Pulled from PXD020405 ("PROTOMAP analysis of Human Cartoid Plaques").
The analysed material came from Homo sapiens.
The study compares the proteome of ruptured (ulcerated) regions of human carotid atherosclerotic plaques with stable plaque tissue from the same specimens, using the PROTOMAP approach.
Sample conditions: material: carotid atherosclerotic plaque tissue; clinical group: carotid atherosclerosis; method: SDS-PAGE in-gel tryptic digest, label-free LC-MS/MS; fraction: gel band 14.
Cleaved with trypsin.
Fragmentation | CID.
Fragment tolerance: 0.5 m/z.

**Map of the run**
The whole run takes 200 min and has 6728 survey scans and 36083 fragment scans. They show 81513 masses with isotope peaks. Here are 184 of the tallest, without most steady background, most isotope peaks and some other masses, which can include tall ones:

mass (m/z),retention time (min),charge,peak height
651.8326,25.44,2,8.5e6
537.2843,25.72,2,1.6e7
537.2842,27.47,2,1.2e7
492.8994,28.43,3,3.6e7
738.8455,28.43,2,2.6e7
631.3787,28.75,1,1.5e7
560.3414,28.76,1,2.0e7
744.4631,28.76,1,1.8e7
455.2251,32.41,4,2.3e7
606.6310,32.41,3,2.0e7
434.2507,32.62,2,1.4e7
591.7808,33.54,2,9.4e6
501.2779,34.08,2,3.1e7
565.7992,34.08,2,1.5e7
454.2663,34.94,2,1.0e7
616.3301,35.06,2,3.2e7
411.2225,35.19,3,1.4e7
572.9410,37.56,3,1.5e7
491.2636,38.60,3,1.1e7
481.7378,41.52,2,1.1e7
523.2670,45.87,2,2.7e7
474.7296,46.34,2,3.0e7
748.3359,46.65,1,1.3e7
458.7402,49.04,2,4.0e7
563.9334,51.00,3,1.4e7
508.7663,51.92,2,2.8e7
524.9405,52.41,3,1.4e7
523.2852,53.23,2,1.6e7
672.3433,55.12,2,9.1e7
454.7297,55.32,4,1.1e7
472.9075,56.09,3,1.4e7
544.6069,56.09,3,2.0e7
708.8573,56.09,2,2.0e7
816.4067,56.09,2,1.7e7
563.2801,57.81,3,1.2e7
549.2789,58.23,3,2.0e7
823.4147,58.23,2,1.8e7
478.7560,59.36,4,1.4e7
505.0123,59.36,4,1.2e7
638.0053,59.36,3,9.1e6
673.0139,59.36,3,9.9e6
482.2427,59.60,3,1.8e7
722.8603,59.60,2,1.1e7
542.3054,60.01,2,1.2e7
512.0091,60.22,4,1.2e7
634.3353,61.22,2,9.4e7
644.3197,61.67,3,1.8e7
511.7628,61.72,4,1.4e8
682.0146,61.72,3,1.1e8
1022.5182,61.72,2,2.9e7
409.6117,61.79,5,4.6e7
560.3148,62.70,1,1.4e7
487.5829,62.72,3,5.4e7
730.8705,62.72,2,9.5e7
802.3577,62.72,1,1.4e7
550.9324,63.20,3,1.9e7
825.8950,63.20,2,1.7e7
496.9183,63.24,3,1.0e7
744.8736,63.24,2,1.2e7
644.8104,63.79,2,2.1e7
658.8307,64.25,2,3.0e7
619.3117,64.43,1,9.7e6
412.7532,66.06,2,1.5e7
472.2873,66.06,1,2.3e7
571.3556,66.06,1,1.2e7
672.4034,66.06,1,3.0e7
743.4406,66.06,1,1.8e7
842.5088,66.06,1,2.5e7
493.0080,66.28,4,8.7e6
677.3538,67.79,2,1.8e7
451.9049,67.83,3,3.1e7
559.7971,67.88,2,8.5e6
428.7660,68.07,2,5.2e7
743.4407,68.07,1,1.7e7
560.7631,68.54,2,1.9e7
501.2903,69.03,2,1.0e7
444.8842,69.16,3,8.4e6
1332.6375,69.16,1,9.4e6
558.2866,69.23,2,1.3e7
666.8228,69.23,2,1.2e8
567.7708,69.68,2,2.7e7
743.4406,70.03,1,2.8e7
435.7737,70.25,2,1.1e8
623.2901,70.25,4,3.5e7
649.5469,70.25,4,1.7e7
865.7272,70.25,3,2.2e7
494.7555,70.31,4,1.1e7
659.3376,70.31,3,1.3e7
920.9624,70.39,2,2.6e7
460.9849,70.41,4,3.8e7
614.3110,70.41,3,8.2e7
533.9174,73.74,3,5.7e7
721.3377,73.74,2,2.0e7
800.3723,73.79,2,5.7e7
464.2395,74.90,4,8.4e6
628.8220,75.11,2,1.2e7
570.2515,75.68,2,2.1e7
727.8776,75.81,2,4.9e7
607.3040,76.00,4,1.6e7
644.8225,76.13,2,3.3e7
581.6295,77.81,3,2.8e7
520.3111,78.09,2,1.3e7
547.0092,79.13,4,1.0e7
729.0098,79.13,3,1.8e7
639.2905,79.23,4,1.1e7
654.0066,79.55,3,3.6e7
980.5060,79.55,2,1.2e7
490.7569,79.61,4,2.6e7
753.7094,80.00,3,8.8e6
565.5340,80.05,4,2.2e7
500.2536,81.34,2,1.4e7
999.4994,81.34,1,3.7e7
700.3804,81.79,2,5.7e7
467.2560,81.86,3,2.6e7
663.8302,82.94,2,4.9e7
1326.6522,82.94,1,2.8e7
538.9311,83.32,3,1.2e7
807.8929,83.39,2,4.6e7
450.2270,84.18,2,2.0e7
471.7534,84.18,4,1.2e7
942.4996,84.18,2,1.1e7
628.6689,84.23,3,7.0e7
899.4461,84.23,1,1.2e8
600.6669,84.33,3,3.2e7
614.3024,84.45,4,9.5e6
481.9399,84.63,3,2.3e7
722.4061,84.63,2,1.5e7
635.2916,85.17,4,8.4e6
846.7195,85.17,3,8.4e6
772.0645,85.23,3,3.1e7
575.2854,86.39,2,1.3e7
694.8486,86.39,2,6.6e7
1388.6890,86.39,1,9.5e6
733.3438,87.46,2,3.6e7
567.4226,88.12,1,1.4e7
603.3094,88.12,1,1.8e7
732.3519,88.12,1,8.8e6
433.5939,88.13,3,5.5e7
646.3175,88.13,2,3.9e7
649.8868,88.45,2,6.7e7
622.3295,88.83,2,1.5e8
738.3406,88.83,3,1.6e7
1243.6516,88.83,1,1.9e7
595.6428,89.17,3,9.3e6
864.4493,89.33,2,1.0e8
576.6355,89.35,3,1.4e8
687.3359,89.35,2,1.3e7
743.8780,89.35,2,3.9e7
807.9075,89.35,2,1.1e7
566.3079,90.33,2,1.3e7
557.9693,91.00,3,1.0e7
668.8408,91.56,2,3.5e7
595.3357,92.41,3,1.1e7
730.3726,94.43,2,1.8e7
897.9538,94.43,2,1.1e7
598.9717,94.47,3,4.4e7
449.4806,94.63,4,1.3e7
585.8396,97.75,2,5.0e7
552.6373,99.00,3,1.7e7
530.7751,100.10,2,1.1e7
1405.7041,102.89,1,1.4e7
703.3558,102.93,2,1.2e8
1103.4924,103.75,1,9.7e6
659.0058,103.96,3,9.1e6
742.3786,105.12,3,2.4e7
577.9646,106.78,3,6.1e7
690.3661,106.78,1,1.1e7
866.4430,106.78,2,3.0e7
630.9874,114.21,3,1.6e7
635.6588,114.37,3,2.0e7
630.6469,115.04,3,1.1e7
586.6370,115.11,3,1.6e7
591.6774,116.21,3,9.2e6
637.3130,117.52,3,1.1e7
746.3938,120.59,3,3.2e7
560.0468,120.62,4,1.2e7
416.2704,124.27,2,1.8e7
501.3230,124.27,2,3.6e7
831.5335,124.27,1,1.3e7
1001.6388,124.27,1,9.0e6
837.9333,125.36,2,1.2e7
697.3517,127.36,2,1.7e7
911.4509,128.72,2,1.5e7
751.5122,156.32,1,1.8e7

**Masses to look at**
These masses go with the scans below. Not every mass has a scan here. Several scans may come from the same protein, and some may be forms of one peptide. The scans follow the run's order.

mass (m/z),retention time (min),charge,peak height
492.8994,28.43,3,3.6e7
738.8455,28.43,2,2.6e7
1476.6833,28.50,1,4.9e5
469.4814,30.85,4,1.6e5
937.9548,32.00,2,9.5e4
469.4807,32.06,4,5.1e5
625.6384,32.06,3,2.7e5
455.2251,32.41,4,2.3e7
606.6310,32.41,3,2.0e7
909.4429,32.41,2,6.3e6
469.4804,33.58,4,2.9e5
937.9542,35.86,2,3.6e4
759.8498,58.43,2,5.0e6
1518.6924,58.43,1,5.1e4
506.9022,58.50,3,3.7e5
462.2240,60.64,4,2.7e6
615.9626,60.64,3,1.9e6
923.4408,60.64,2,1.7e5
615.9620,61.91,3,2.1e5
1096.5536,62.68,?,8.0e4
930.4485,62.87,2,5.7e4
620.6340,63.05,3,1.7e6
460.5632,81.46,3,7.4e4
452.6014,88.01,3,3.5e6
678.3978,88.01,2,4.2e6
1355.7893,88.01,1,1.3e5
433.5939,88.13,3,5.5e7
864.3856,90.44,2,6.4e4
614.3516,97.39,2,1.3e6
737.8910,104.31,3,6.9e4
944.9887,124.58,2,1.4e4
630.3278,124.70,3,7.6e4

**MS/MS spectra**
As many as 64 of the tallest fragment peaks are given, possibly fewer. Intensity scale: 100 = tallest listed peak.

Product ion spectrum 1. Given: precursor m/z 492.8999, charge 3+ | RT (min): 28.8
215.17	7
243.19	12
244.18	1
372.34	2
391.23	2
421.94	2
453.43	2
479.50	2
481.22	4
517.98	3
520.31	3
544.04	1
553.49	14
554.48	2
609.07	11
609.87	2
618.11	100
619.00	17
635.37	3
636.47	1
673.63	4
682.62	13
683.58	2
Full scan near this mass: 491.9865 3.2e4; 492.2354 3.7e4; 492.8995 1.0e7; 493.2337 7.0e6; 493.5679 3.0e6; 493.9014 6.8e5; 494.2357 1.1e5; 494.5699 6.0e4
What each peak is:
520.31	y4
635.37	y5 +D
517.98	y9^2
553.49	y10^2 +A
618.11	y11^2 +E
682.62	y12^2 +E
243.19	b2 +LE
372.34	b3 +E
479.50	b9^2
609.07	y11-18^2
215.17	a2
636.47	y5 isotope
Suggested sequence: LEEAEKAADESER
Confidence: very high
Also possible: none
Source protein: Tropomyosin beta chain (TPM2, P07951) (or a close relative)

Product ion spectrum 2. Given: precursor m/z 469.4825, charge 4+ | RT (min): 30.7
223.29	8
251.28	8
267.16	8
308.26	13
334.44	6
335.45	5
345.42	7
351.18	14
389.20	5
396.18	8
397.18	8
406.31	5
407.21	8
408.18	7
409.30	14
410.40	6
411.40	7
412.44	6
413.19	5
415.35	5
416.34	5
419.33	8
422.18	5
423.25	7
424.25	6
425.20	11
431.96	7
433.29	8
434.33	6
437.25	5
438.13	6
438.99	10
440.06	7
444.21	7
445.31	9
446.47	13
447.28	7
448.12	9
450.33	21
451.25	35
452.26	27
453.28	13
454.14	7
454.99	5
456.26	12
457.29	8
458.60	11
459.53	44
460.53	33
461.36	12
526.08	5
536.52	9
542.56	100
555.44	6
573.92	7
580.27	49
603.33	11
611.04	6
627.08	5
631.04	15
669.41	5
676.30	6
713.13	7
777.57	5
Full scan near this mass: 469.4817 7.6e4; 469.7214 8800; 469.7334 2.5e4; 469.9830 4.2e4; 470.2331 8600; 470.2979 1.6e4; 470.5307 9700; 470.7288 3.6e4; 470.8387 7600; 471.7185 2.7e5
What each peak is:
603.33	y5
448.12	y7^2 +KY
351.18	y8^3 +R
777.57	y12^2
542.56	y13^3 +A
580.27	y14^3 +I
251.28	b2 +HI
451.25	b4 +AE
555.44	b9^2
425.20	b10^3 +Y
456.26	y4-18
433.29	b4-18
223.29	a2
Suggested sequence: HIAED[+57.0215]SDRKYEEVAR
Confidence: very low
Also possible: HIAEDSD[+57.0215]RKYEEVAR - very low; H[+57.0215]IAEDSDRKYEEVAR - very low
The fragments leave the site open.
Source protein: Tropomyosin beta chain (TPM2, P07951), if the peptide is right

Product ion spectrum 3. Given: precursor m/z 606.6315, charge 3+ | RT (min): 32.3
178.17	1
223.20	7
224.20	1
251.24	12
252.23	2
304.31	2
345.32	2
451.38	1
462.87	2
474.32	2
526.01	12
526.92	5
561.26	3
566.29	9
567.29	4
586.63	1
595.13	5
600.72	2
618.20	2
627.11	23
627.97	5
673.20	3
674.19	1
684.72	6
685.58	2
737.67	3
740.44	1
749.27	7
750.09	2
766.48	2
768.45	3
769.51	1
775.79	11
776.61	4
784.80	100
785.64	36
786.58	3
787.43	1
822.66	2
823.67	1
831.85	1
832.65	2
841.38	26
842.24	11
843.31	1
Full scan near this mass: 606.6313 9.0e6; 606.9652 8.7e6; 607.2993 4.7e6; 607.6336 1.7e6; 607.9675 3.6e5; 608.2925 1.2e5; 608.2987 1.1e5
What each peak is:
474.32	y4
526.01	y8^2
627.11	y10^2 +SD
684.72	y11^2 +D
784.80	y13^2 +AE
841.38	y14^2 +I
251.24	b2 +HI
566.29	b5 +AED
768.45	b7 +SD
673.20	b11^2
737.67	b12^2 +E
822.66	b14^2 +VA
223.20	a2
775.79	y13-18^2 or y13-17^2
567.29	b5 isotope
769.51	b7 isotope
Suggested sequence: HIAEDSDRKYEEVAR
Confidence: very high
Also possible: none
Source protein: Tropomyosin beta chain (TPM2, P07951)

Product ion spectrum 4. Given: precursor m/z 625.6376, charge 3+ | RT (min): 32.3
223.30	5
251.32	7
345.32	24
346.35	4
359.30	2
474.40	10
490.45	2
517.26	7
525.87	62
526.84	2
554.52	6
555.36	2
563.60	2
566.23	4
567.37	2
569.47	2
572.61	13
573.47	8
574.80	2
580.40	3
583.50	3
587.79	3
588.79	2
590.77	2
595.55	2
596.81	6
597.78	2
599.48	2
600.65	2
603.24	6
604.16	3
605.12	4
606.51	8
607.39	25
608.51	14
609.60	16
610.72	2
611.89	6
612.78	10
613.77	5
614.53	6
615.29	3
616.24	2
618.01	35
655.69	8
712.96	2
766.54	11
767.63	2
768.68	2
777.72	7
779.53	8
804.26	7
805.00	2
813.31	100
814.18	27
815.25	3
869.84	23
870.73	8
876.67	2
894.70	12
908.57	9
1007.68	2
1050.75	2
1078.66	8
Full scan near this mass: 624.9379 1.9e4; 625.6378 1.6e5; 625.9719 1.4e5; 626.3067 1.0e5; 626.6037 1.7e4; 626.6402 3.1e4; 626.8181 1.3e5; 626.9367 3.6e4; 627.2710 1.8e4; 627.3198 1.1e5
Compared with scan 3, this peptide measures about 57.02 Da heavier. The peaks in common include scan 3's b2, y4 and y8^2. Shifted by that mass, divided by the ion's charge: scan 3's y10^2 to 655.69, y11^2 to 712.96, y13^2 to 813.31, y14^2 to 869.84.
What each peak is:
345.32	y3 +VAR
474.40	y4 +E
766.54	y6 +YE
894.70	y7 +K
1050.75	y8 +R
525.87	y8^2
611.89	y9^2 +D[+57.0215]
655.69	y10^2 +S
712.96	y11^2 +D
777.72	y12^2 +E
813.31	y13^2 +A
869.84	y14^2 +I
251.32	b2 +HI
223.30	a2
767.63	y6 isotope
Suggested sequence: HIAEDSD[+57.0215]RKYEEVAR
Confidence: low
Also possible: HIAEDSDRK[+57.0215]YEEVAR - very low
The fragments leave the site open.
Source protein: Tropomyosin beta chain (TPM2, P07951), if the peptide is right

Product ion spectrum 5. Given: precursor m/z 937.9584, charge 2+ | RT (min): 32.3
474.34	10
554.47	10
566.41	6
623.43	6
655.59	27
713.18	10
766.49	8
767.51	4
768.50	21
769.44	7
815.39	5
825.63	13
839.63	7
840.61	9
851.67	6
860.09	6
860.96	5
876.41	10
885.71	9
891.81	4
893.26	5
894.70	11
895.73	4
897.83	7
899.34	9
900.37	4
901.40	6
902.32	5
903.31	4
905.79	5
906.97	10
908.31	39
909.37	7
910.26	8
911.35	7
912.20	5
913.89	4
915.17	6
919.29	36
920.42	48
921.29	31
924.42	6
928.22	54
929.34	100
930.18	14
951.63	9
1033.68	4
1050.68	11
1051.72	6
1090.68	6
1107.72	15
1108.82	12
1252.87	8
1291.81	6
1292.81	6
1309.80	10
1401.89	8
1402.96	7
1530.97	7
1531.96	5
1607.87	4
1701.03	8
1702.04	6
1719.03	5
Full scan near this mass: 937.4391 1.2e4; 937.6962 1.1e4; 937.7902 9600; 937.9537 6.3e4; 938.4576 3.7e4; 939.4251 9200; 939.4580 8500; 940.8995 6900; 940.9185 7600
What each peak is:
474.34	y4
766.49	y6 +YE
951.63	y7 +K[+57.0215]
1107.72	y8 +R
554.47	y8^2
1309.80	y10 +SD
655.59	y10^2
713.18	y11^2 +D
566.41	b5
768.50	b7 +SD
924.42	b8 +R
1401.89	b11 +K[+57.0215]YE
1701.03	b14 +EVA
1090.68	y8-17
1291.81	y10-18
1607.87	y13-17
929.34	precursor-18^2
767.51	y6 isotope
769.44	b7 isotope
1108.82	y8 isotope
1402.96	b11 isotope
1702.04	b14 isotope
Suggested sequence: HIAEDSDRK[+57.0215]YEEVAR
Confidence: very low
Also possible: HIAEDSDRKYE[+57.0215]EVAR - very low
The fragments leave the site open.
Source protein: Tropomyosin beta chain (TPM2, P07951), if the peptide is right

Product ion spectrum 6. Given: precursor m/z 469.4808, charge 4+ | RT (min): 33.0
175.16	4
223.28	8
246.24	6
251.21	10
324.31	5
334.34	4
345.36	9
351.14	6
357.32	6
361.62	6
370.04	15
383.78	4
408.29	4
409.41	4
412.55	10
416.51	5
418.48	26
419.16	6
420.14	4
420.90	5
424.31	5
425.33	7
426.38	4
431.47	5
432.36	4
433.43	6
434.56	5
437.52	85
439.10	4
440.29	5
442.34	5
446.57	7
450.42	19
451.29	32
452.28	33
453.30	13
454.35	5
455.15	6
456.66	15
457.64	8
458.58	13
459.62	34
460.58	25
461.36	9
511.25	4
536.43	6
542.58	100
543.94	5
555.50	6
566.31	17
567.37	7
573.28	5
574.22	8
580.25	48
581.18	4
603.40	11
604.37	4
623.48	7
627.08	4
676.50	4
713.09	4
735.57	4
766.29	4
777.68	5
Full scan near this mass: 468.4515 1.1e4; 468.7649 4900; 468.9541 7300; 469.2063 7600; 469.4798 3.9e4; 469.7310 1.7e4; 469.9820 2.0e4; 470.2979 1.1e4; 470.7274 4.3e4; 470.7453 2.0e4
What each peak is:
175.16	y1 +R
246.24	y2 +A
345.36	y3 +V
603.40	y5 +EE
437.52	y10^3
542.58	y13^3 +AED
580.25	y14^3 +I
251.21	b2 +HI
451.29	b4 +AE
566.31	b5 +D
223.28	a2
567.37	b5 isotope
604.37	y5 isotope
Suggested sequence: HIAEDSD[+57.0215]RKYEEVAR
Confidence: very low
Also possible: HIAED[+57.0215]SDRKYEEVAR - very low; HIAEDSDRK[+57.0215]YEEVAR - very low
The fragments leave the site open.
Source protein: Tropomyosin beta chain (TPM2, P07951), if the peptide is right

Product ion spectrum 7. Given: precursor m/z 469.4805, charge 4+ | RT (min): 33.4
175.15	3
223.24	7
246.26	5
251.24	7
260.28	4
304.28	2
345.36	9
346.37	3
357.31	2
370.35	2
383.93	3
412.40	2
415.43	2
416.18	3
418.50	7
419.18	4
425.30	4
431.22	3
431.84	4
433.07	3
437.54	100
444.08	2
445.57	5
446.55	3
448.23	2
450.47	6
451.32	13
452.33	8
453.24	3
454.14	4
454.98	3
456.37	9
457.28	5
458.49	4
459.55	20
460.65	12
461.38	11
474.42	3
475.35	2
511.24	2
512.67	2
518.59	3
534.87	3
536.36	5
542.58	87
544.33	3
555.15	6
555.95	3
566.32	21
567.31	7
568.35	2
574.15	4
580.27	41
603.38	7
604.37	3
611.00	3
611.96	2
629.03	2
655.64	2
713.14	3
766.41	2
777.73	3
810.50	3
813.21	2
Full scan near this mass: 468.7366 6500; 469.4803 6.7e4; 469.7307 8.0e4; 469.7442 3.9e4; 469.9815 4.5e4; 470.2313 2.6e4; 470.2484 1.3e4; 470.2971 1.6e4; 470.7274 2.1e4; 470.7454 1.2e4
Compared with scan 3, the neutral mass is about 57.02 Da heavier. Shared peaks include that scan's b2, b5 and y4.
What each peak is:
175.15	y1 +R
246.26	y2 +A
345.36	y3 +V
474.42	y4 +E
603.38	y5 +E
766.41	y6 +Y
437.54	y10^3
542.58	y13^3 +AED
580.27	y14^3 +I
251.24	b2 +HI
451.32	b4 +AE
566.32	b5 +D
456.37	y4-18
304.28	b3-18
223.24	a2
567.31	b5 isotope
604.37	y5 isotope
Suggested sequence: HIAEDSD[+57.0215]RKYEEVAR
Confidence: low
Also possible: HIAEDSDRK[+57.0215]YEEVAR - very low
The fragments leave the site open.
Source protein: Tropomyosin beta chain (TPM2, P07951), if the peptide is right

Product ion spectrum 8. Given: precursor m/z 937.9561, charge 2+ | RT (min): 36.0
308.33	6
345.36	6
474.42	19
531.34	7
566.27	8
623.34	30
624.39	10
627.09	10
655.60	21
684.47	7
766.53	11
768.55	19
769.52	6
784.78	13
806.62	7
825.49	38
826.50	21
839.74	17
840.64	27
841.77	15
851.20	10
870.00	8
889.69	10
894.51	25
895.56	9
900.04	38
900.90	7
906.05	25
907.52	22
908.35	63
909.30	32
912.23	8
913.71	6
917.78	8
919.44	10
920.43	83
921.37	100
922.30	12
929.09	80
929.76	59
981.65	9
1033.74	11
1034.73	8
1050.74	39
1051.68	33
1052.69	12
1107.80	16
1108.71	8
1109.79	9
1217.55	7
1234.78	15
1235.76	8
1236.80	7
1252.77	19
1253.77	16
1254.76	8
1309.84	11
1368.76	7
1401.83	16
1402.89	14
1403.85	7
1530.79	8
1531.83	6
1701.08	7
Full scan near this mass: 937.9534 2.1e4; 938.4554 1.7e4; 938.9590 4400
Against scan 3, this peptide measures about 57.02 Da heavier. The peaks in common include that scan's y4, y10^2, y11^2 and y13^2. Shifted by that mass, divided by the ion's charge: scan 3's b2 to 308.33, b5 to 623.34, b7 to 825.49, b14^2 to 851.20.
What each peak is:
345.36	y3 +VAR
474.42	y4 +E
766.53	y6 +YE
894.51	y7 +K
1050.74	y8 +R
1252.77	y10 +SD
627.09	y10^2
684.47	y11^2 +D
784.78	y13^2 +AE
308.33	b2 +H[+57.0215]I
623.34	b5 +AED
825.49	b7 +SD
981.65	b8 +R
1109.79	b9 +K
1401.83	b11 +YE
1530.79	b12 +E
1701.08	b14 +VA
851.20	b14^2
1033.74	y8-17
1234.78	y10-18
929.09	precursor-18^2
624.39	b5 isotope
826.50	b7 isotope
895.56	y7 isotope
1034.73	y8-17 isotope
1051.68	y8 isotope
1253.77	y10 isotope
1402.89	b11 isotope
1531.83	b12 isotope
Suggested sequence: H[+57.0215]IAEDSDRKYEEVAR
Confidence: low
Also possible: [+57.0215]-HIAEDSDRKYEEVAR - very low
The fragments leave the site open.
Source protein: Tropomyosin beta chain (TPM2, P07951)

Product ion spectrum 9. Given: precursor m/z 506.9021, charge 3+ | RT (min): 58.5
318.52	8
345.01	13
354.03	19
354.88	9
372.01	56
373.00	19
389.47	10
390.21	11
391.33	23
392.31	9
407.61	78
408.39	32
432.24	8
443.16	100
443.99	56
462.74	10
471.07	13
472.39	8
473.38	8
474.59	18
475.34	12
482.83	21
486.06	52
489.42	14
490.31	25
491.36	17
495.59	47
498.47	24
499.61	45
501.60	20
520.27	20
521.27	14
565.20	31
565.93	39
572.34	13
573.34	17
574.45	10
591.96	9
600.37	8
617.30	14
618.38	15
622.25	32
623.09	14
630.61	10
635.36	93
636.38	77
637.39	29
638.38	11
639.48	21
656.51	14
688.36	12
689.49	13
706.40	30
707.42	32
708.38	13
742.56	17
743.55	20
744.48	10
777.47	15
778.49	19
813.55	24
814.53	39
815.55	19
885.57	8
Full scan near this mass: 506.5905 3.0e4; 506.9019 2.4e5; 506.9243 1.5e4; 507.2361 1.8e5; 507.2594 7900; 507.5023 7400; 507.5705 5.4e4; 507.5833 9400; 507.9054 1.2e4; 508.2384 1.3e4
What each peak is:
391.33	y3 +SER
520.27	y4 +E
635.36	y5 +D
706.40	y6 +A
777.47	y7 +A
389.47	y7^2
474.59	y8^2 +K[+42.0106]
572.34	b5
742.56	b6 +K[+42.0106]
372.01	b6^2
813.55	b7 +A
407.61	b7^2
565.20	b10^2 +ADE
617.30	y5-18
443.16	b4 or b8^2
Suggested sequence: LEEAEK[+42.0106]AADESER
Confidence: high
Also possible: none
Source protein: Tropomyosin beta chain (TPM2, P07951) (or a close relative)

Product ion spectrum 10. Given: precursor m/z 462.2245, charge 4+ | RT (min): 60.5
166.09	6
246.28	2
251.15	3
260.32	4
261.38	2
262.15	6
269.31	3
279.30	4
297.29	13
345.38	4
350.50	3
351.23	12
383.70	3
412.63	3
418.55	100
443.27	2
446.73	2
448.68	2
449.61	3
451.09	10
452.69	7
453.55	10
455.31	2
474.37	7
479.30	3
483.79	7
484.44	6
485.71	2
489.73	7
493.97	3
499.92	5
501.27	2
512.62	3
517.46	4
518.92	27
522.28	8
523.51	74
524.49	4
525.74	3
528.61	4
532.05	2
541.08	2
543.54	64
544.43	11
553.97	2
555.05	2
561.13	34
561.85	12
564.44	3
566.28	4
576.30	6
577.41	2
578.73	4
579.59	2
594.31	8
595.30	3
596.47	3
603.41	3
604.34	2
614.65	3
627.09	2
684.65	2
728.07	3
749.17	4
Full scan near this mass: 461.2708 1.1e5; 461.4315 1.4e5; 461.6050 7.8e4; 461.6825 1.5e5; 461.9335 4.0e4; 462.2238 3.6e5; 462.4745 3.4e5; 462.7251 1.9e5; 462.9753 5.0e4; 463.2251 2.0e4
Compared with scan 3, this peptide measures about 28.00 Da heavier. Recurring here: that scan's y4. Shifted by that mass: scan 3's b2 to 279.30, b5 to 594.31.
What each peak is:
246.28	y2 +AR
474.37	y4 +EV
603.41	y5 +E
351.23	y8^3 +RKY
418.55	y10^3 +SD
523.51	y13^3 +AED
561.13	y14^3 +I
166.09	b1 +[+27.9949]-H
279.30	b2 +I
479.30	b4 +AE
594.31	b5 +D
595.30	b5 isotope
Suggested sequence: [+27.9949]-HIAEDSDRKYEEVAR
Confidence: high
Also possible: none
Source protein: Tropomyosin beta chain (TPM2, P07951)

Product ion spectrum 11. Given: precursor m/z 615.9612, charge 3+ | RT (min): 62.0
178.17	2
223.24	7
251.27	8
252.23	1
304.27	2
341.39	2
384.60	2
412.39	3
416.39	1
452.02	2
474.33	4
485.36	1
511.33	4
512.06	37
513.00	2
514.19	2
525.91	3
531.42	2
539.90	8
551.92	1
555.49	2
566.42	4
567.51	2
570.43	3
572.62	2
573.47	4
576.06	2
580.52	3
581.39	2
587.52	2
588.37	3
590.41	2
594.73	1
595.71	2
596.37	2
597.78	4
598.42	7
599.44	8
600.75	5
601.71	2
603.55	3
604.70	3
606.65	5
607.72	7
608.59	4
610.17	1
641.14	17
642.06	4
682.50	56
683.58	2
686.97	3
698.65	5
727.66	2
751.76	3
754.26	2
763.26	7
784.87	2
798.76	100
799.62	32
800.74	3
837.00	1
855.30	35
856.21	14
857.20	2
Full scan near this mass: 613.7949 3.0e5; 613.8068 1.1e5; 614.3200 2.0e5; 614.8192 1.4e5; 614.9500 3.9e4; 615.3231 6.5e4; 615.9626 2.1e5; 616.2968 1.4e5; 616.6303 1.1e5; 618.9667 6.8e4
Compared with scan 3, this peptide measures about 27.99 Da heavier. Recurring here: scan 3's b2, b5 and y4. Moved by the same mass, divided by the ion's charge: scan 3's b11^2 to 686.97, y8^2 to 539.90, y10^2 to 641.14, y11^2 to 698.65, y13^2 to 798.76.
What each peak is:
474.33	y4
539.90	y8^2
641.14	y10^2 +SD
698.65	y11^2 +D
798.76	y13^2 +AE
855.30	y14^2 +I
251.27	b2 +HI
566.42	b5 +AED
686.97	b11^2
304.27	b3-18
223.24	a2
Suggested sequence: HIAEDSDRK[+27.9949]YEEVAR
Confidence: low
Also possible: HIAEDS[+27.9949]DRKYEEVAR - very low
The fragments leave the site open.
Source protein: Tropomyosin beta chain (TPM2, P07951)

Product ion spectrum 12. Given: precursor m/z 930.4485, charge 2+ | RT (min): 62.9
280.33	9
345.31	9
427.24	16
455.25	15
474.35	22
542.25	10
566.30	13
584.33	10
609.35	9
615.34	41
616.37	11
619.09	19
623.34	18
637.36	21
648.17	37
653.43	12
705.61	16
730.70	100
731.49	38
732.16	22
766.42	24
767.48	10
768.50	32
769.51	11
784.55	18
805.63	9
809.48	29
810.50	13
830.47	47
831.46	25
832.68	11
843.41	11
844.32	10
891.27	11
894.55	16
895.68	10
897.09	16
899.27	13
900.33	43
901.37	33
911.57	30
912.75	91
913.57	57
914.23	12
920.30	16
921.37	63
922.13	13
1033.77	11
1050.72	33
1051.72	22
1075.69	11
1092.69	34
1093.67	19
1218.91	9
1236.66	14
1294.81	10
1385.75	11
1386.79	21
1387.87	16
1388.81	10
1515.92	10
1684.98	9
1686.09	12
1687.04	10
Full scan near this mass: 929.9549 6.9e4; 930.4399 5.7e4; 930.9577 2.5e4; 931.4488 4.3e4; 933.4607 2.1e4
Relative to scan 3, this peptide measures about 42.01 Da heavier. The peaks in common include that scan's b5, b7 and y4. Shifted by that mass, divided by the ion's charge: scan 3's y10^2 to 648.17, y11^2 to 705.61, y13^2 to 805.63.
What each peak is:
345.31	y3 +VAR
474.35	y4 +E
766.42	y6 +YE
1092.69	y8 +RK[+42.0106]
1294.81	y10 +SD
648.17	y10^2
705.61	y11^2 +D
805.63	y13^2 +AE
566.30	b5
653.43	b6 +S
768.50	b7 +D
1386.79	b11
1075.69	y8-17
921.37	precursor-18^2
767.48	y6 isotope
769.51	b7 isotope
1093.67	y8 isotope
1387.87	b11 isotope
Suggested sequence: HIAEDSDRK[+42.0106]YEEVAR
Confidence: high
Also possible: none
Source protein: Tropomyosin beta chain (TPM2, P07951)

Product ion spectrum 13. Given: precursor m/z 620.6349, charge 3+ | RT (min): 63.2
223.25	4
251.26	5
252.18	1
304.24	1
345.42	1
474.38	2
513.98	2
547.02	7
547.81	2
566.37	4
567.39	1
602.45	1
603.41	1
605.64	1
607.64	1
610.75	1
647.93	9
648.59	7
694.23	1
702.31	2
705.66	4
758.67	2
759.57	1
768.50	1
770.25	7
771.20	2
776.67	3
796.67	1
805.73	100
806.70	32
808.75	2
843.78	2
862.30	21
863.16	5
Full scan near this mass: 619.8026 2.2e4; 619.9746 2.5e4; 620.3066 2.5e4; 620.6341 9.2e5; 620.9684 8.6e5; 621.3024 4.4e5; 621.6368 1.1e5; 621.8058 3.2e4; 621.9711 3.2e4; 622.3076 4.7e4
Same neutral mass as scan 12, at another charge and at about the same time. The peaks in common include scan 12's b5, y10^2, y11^2 and y13^2.
What each peak is:
547.02	y8^2
647.93	y10^2 +SD
705.66	y11^2 +D
770.25	y12^2 +E
805.73	y13^2 +A
862.30	y14^2 +I
251.26	b2 +HI
566.37	b5 +AED
758.67	b12^2
223.25	a2
567.39	b5 isotope
Suggested sequence: HIAEDSDRK[+42.0106]YEEVAR
Confidence: high
Also possible: none
Source protein: Tropomyosin beta chain (TPM2, P07951)

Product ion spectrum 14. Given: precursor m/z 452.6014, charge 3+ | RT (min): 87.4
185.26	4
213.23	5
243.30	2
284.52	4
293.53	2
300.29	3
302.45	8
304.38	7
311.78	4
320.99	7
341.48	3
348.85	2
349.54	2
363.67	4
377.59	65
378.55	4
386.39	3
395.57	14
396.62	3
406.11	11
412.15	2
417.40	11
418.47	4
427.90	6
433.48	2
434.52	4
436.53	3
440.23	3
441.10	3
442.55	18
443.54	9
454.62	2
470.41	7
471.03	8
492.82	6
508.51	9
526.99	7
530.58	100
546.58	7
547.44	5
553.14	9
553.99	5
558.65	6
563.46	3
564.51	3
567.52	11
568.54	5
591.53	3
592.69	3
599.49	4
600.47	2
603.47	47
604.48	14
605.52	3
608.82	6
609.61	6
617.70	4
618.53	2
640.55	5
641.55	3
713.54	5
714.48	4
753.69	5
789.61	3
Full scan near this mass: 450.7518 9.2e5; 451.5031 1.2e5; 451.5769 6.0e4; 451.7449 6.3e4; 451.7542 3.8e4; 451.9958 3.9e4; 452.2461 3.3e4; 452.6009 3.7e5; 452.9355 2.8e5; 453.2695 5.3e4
What each peak is:
304.38	y2 +ER
417.40	y3 +L
603.47	y5 +GE
395.57	y6^2 +E[+57.0215]
508.51	y8^2 +IL
341.48	b3 +KLV
567.52	b5 +IL
753.69	b6 +E[+57.0215]
377.59	b6^2
406.11	b7^2 +G
526.99	b9^2 +EL
418.47	y3 isotope
568.54	b5 isotope
604.48	y5 isotope
Suggested sequence: KLVILE[+57.0215]GELER
Confidence: high
Also possible: none
Source protein: Tropomyosin beta chain (TPM2, P07951) (or a close relative)

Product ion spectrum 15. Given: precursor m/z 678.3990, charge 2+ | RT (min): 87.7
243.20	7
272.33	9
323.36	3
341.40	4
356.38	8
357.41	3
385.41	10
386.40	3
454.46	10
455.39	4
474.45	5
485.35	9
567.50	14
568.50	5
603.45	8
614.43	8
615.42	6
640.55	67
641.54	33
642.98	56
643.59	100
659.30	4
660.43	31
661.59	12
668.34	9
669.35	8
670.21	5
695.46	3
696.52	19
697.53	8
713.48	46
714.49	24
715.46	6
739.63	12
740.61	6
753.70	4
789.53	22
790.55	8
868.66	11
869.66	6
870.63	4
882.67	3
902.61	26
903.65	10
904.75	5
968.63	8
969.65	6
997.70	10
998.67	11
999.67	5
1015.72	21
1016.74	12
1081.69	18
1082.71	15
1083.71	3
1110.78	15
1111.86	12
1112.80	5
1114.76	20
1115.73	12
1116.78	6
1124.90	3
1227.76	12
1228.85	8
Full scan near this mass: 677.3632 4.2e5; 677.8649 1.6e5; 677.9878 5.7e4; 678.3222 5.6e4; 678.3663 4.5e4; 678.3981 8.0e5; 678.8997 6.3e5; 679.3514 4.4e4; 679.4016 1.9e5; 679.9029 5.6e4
What each peak is:
474.45	y3 +LE[+57.0215]R
603.45	y4 +E
660.43	y5 +G
789.53	y6 +E
902.61	y7 +L
1015.72	y8 +I
1114.76	y9 +V
1227.76	y10 +L
614.43	y10^2
341.40	b3 +KLV
454.46	b4 +I
567.50	b5 +L
696.52	b6 +E
753.70	b7 +G
882.67	b8 +E
997.70	y8-18
998.67	y8-17
323.36	b3-18
455.39	b4 isotope
568.50	b5 isotope
661.59	y5 isotope
697.53	b6 isotope
790.55	y6 isotope
903.65	y7 isotope
999.67	y8-17 isotope
1016.74	y8 isotope
1115.73	y9 isotope
1228.85	y10 isotope
Suggested sequence: KLVILEGELE[+57.0215]R
Confidence: moderate
Also possible: none
Source protein: Tropomyosin beta chain (TPM2, P07951) (or a close relative), if the peptide is right

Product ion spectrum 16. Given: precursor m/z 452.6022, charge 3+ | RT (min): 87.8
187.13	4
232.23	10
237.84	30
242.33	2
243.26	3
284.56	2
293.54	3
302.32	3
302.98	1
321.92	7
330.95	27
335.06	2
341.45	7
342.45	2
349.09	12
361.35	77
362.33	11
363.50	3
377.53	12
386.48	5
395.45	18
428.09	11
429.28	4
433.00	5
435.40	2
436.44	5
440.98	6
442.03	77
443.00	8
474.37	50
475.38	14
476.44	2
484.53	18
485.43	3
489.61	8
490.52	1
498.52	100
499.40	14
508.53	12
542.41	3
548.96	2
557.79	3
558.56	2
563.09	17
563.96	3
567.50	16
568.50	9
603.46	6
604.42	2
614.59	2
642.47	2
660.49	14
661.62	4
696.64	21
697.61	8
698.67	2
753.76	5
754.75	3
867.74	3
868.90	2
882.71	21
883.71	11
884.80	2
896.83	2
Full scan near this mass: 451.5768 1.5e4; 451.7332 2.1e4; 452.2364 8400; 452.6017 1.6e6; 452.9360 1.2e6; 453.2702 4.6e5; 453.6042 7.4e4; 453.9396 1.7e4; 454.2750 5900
What each peak is: no assignments
Suggested sequence: no confident match

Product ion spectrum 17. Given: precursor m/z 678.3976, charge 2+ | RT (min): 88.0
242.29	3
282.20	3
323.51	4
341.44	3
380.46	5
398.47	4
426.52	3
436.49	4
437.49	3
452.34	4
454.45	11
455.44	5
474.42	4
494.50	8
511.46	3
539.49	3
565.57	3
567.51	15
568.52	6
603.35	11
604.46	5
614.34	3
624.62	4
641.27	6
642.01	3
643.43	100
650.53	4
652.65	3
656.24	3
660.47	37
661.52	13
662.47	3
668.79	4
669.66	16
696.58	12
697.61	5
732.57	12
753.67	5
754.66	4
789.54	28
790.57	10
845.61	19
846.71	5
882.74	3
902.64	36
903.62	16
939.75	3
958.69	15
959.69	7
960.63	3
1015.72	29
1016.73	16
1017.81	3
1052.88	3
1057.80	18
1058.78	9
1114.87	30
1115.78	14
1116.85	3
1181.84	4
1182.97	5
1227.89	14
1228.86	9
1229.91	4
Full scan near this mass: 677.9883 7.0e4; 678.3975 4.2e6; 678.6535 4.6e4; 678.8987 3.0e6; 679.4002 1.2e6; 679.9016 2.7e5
What each peak is:
474.42	y3 +LE[+57.0215]R
603.35	y4 +E
660.47	y5 +G
789.54	y6 +E
902.64	y7 +L
1015.72	y8 +I
1114.87	y9 +V
1227.89	y10 +L
242.29	b2 +KL
341.44	b3 +V
454.45	b4 +I
567.51	b5 +L
696.58	b6 +E
753.67	b7 +G
882.74	b8 +E
1181.84	b10 +LE[+57.0215]
643.43	y5-17
323.51	b3-18
436.49	b4-18
426.52	a4
669.66	precursor-18^2
568.52	b5 isotope
604.46	y4 isotope
661.52	y5 isotope
697.61	b6 isotope
790.57	y6 isotope
903.62	y7 isotope
1016.73	y8 isotope
1115.78	y9 isotope
1228.86	y10 isotope
Suggested sequence: KLVILEGELE[+57.0215]R
Confidence: very low
Also possible: KLVILEGE[+57.0215]LER - very low
The fragments leave the site open.
Source protein: Tropomyosin beta chain (TPM2, P07951) (or a close relative), if the peptide is right

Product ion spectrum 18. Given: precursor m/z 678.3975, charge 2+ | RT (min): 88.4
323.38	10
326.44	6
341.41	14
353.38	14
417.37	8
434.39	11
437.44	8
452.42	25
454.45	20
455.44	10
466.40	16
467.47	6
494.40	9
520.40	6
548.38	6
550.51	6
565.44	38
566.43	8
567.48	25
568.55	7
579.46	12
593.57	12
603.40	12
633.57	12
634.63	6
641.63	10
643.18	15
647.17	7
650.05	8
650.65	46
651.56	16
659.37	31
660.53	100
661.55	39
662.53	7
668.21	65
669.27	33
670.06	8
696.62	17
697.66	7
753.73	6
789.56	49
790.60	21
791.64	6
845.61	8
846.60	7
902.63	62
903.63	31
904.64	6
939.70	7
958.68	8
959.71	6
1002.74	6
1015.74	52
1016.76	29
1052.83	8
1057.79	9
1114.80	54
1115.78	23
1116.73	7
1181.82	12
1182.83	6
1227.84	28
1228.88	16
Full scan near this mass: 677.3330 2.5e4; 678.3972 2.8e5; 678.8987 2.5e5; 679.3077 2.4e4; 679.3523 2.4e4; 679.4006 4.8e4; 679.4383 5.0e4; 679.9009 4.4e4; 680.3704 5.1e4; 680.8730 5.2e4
The same neutral mass as scan 14, in a different charge state. A modification may sit on another residue here, which would move the fragments between the two sites. Recurring here: that scan's b3, b5 and y3.
What each peak is:
417.37	y3 +LER
603.40	y4 +E[+57.0215]
660.53	y5 +G
789.56	y6 +E
902.63	y7 +L
1015.74	y8 +I
1114.80	y9 +V
1227.84	y10 +L
341.41	b3 +KLV
454.45	b4 +I
567.48	b5 +L
696.62	b6 +E
753.73	b7 +G
939.70	b8 +E[+57.0215]
1052.83	b9 +L
1181.82	b10 +E
323.38	b3-18
437.44	b4-17
550.51	b5-17
568.55	b5 isotope
661.55	y5 isotope
697.66	b6 isotope
790.60	y6 isotope
903.63	y7 isotope
1016.76	y8 isotope
1115.78	y9 isotope
1182.83	b10 isotope
1228.88	y10 isotope
Suggested sequence: KLVILEGE[+57.0215]LER
Confidence: moderate
Also possible: none
Source protein: Tropomyosin beta chain (TPM2, P07951) (or a close relative), if the peptide is right

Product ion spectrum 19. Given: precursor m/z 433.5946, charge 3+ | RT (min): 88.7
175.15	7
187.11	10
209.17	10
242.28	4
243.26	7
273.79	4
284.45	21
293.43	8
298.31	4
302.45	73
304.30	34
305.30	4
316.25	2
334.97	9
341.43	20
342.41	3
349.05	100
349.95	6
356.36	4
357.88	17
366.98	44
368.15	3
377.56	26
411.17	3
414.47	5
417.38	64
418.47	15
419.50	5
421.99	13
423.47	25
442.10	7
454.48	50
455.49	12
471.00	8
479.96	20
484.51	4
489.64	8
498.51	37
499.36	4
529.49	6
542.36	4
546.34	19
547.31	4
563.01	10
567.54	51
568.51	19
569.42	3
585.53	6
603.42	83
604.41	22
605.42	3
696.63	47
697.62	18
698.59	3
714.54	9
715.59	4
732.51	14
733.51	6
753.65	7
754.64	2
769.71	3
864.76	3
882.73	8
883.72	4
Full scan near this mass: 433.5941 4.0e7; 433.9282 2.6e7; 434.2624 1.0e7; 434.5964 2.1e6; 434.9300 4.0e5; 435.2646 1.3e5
Relative to scan 14, this peptide measures about 57.02 Da lighter. Shared peaks include that scan's b3, b5, y2, y3 and y5. Moved by the same mass, divided by the ion's charge: that scan's b6 to 696.63, b6^2 to 349.05, b7^2 to 377.56, b9^2 to 498.51, y6^2 to 366.98.
What each peak is:
175.15	y1 +R
304.30	y2 +E
417.38	y3 +L
209.17	y3^2
546.34	y4 +E
273.79	y4^2
603.42	y5 +G
302.45	y5^2
732.51	y6 +E
366.98	y6^2
423.47	y7^2 +L
479.96	y8^2 +I
242.28	b2 +KL
341.43	b3 +V
454.48	b4 +I
567.54	b5 +L
284.45	b5^2
696.63	b6 +E
349.05	b6^2
753.65	b7 +G
377.56	b7^2
882.73	b8 +E
442.10	b8^2
498.51	b9^2 +L
563.01	b10^2 +E
293.43	y5-18^2
357.88	y6-18^2
471.00	y8-18^2
418.47	y3 isotope
455.49	b4 isotope
547.31	y4 isotope
568.51	b5 isotope
604.41	y5 isotope
697.62	b6 isotope
733.51	y6 isotope
754.64	b7 isotope
883.72	b8 isotope
Suggested sequence: KLVILEGELER
Confidence: very high
Also possible: none
Source protein: Tropomyosin beta chain (TPM2, P07951) (or a close relative)

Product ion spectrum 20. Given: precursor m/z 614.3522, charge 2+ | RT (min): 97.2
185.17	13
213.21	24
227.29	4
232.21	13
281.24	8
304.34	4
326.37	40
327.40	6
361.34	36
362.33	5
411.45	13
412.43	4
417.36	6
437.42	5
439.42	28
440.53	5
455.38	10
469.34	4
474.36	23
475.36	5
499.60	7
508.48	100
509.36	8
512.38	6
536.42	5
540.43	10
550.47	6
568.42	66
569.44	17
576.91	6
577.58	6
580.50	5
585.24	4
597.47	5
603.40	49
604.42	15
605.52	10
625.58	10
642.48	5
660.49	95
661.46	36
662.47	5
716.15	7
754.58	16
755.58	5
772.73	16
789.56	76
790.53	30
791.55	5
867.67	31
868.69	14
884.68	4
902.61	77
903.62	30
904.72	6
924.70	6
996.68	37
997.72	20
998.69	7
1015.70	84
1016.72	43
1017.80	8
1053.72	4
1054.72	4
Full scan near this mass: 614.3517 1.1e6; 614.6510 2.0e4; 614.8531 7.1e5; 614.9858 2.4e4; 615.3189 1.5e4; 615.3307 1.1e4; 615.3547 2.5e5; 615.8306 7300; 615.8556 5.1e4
Against scan 14, this peptide measures about 128.09 Da lighter. Shared peaks include that scan's y8^2. Shifted by that mass: that scan's b3 to 213.21 (b2 here), b5 to 439.42 (b4 here), b6 to 625.58.
What each peak is:
361.34	y2 +E[+57.0215]R
474.36	y3 +L
603.40	y4 +E
660.49	y5 +G
789.56	y6 +E
902.61	y7 +L
1015.70	y8 +I
508.48	y8^2
213.21	b2 +LV
326.37	b3 +I
439.42	b4 +L
568.42	b5 +E
625.58	b6 +G
754.58	b7 +E
867.67	b8 +L
1053.72	b9 +E[+57.0215]
642.48	y5-18
884.68	y7-18
550.47	b5-18
185.17	a2
411.45	a4
362.33	y2 isotope
440.53	b4 isotope
475.36	y3 isotope
569.44	b5 isotope
604.42	y4 isotope
661.46	y5 isotope
755.58	b7 isotope
790.53	y6 isotope
868.69	b8 isotope
903.62	y7 isotope
1016.72	y8 isotope
Suggested sequence: LVILEGELE[+57.0215]R
Confidence: moderate
Also possible: none
Source protein: Tropomyosin beta chain (TPM2, P07951) (or a close relative), if the peptide is right

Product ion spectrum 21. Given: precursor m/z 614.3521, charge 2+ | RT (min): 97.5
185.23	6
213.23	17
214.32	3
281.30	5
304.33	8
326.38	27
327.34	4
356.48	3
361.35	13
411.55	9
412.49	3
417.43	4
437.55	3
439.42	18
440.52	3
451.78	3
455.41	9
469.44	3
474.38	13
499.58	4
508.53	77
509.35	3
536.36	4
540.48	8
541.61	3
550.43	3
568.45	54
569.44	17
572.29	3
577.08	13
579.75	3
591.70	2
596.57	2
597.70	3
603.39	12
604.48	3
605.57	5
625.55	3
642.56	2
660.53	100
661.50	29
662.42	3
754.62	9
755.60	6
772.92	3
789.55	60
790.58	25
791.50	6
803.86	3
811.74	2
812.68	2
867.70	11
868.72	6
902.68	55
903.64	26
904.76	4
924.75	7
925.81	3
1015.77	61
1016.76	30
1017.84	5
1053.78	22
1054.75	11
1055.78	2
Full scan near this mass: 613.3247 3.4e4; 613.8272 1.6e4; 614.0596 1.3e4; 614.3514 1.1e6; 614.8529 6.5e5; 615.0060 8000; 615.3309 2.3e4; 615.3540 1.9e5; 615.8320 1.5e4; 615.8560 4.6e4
Compared with scan 14, the neutral mass is about 128.09 Da lighter. The peaks in common include that scan's y8^2. Moved by the same mass: scan 14's b3 to 213.23 (b2 here), b5 to 439.42 (b4 here), b6 to 625.55.
What each peak is:
361.35	y2 +E[+57.0215]R
474.38	y3 +L
603.39	y4 +E
660.53	y5 +G
789.55	y6 +E
902.68	y7 +L
1015.77	y8 +I
508.53	y8^2
213.23	b2 +LV
326.38	b3 +I
439.42	b4 +L
568.45	b5 +E
625.55	b6 +G
754.62	b7 +E
867.70	b8 +L
1053.78	b9 +E[+57.0215]
642.56	y5-18
550.43	b5-18
185.23	a2
411.55	a4
605.57	precursor-18^2
440.52	b4 isotope
569.44	b5 isotope
604.48	y4 isotope
661.50	y5 isotope
755.60	b7 isotope
790.58	y6 isotope
868.72	b8 isotope
903.64	y7 isotope
1016.76	y8 isotope
1054.75	b9 isotope
Suggested sequence: LVILEGELE[+57.0215]R
Confidence: low
Also possible: LVILEGE[+57.0215]LER - very low
The fragments leave the site open.
Source protein: Tropomyosin beta chain (TPM2, P07951) (or a close relative), if the peptide is right

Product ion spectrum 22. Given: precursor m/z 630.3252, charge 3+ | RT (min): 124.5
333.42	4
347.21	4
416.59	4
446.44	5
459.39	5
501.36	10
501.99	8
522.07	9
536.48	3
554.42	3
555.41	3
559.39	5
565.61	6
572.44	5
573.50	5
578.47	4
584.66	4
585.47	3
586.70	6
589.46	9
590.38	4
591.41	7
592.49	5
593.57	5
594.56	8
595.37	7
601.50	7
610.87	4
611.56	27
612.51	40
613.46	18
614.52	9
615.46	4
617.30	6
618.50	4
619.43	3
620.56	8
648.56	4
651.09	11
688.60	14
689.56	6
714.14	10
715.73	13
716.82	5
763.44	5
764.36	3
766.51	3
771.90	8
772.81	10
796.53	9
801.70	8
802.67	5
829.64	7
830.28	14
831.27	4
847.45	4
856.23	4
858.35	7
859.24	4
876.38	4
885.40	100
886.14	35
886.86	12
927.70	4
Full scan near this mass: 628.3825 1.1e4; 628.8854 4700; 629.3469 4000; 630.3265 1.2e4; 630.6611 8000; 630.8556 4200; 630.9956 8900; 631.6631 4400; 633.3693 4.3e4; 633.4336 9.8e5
What each peak is:
688.60	y6
801.70	y7 +I
522.07	y9^2 +LK
715.73	y12^2 +EEE
347.21	b3 +C[+71.0371]GD
847.45	b7
589.46	y5 or b5
651.09	y11^2 or b11^2
689.56	y6 isotope
802.67	y7 isotope
Suggested sequence: C[+71.0371]GDLEEELKIVTNNLK
Confidence: high
Also possible: none
Source protein: Tropomyosin beta chain (TPM2, P07951)

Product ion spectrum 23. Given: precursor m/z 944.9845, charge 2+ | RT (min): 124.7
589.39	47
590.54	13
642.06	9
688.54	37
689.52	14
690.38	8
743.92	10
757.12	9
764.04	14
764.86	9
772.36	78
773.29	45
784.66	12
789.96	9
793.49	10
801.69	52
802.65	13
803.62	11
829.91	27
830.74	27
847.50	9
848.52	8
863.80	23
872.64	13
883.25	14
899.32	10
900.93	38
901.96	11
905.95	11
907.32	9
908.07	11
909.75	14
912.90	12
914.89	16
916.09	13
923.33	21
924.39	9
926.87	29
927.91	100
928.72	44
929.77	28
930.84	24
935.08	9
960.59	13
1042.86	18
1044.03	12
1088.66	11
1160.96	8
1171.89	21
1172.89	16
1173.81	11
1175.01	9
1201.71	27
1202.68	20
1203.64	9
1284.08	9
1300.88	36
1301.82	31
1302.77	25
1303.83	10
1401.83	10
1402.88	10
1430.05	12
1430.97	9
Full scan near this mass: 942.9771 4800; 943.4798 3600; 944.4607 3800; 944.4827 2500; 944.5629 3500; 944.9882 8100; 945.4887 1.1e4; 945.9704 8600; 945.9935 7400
What each peak is: no assignments
Suggested sequence: not identified

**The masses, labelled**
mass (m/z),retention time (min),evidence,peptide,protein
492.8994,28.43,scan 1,LEEAEKAADESER,TPM2 (or a close relative)
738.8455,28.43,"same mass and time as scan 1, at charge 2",LEEAEKAADESER,TPM2 (or a close relative)
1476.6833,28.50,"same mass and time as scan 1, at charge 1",LEEAEKAADESER,TPM2 (or a close relative)
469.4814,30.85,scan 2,HIAED[+57.0215]SDRKYEEVAR (only a guess),"TPM2, if the peptide is right"
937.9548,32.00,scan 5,HIAEDSDRK[+57.0215]YEEVAR (only a guess),"TPM2, if the peptide is right"
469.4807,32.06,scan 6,HIAEDSD[+57.0215]RKYEEVAR (only a guess),"TPM2, if the peptide is right"
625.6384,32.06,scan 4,HIAEDSD[+57.0215]RKYEEVAR (uncertain),"TPM2, if the peptide is right"
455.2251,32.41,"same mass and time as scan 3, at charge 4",HIAEDSDRKYEEVAR,TPM2
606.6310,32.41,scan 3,HIAEDSDRKYEEVAR,TPM2
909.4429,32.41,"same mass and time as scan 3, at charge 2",HIAEDSDRKYEEVAR,TPM2
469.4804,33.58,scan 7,HIAEDSD[+57.0215]RKYEEVAR (uncertain),"TPM2, if the peptide is right"
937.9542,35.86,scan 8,H[+57.0215]IAEDSDRKYEEVAR (site uncertain),TPM2
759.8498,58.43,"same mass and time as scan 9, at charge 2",LEEAEK[+42.0106]AADESER,TPM2 (or a close relative)
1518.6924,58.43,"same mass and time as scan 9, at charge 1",LEEAEK[+42.0106]AADESER,TPM2 (or a close relative)
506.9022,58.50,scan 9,LEEAEK[+42.0106]AADESER,TPM2 (or a close relative)
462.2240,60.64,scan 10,[+27.9949]-HIAEDSDRKYEEVAR,TPM2
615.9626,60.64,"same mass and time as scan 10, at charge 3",[+27.9949]-HIAEDSDRKYEEVAR,TPM2
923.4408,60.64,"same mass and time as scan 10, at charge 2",[+27.9949]-HIAEDSDRKYEEVAR,TPM2
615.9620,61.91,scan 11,HIAEDSDRK[+27.9949]YEEVAR (site uncertain),TPM2
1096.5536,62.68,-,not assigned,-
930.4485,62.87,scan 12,HIAEDSDRK[+42.0106]YEEVAR,TPM2
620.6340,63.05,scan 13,HIAEDSDRK[+42.0106]YEEVAR,TPM2
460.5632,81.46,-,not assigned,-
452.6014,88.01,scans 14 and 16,KLVILE[+57.0215]GELER,TPM2 (or a close relative)
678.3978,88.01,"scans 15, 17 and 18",KLVILEGE[+57.0215]LER (uncertain),"TPM2 (or a close relative), if the peptide is right"
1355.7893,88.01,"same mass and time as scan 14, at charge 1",KLVILE[+57.0215]GELER,TPM2 (or a close relative)
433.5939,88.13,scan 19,KLVILEGELER,TPM2 (or a close relative)
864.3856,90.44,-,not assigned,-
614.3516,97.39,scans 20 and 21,LVILEGELE[+57.0215]R (uncertain),"TPM2 (or a close relative), if the peptide is right"
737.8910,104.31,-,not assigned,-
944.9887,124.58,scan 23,not assigned,-
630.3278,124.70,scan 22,C[+71.0371]GDLEEELKIVTNNLK,TPM2

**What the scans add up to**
- Scans 1, 3, 8, 9, 10, 11, 12, 13, 14, 19 and 22: 4 peptides of Tropomyosin beta chain (TPM2, P07951). These scans cover residues 113-125, 153-178 and 190-205 of its 284 residues. 2 of the peptides could also come from a close relative. Scans 2, 4, 5, 6, 7, 15, 17, 18, 20 and 21 may belong here too.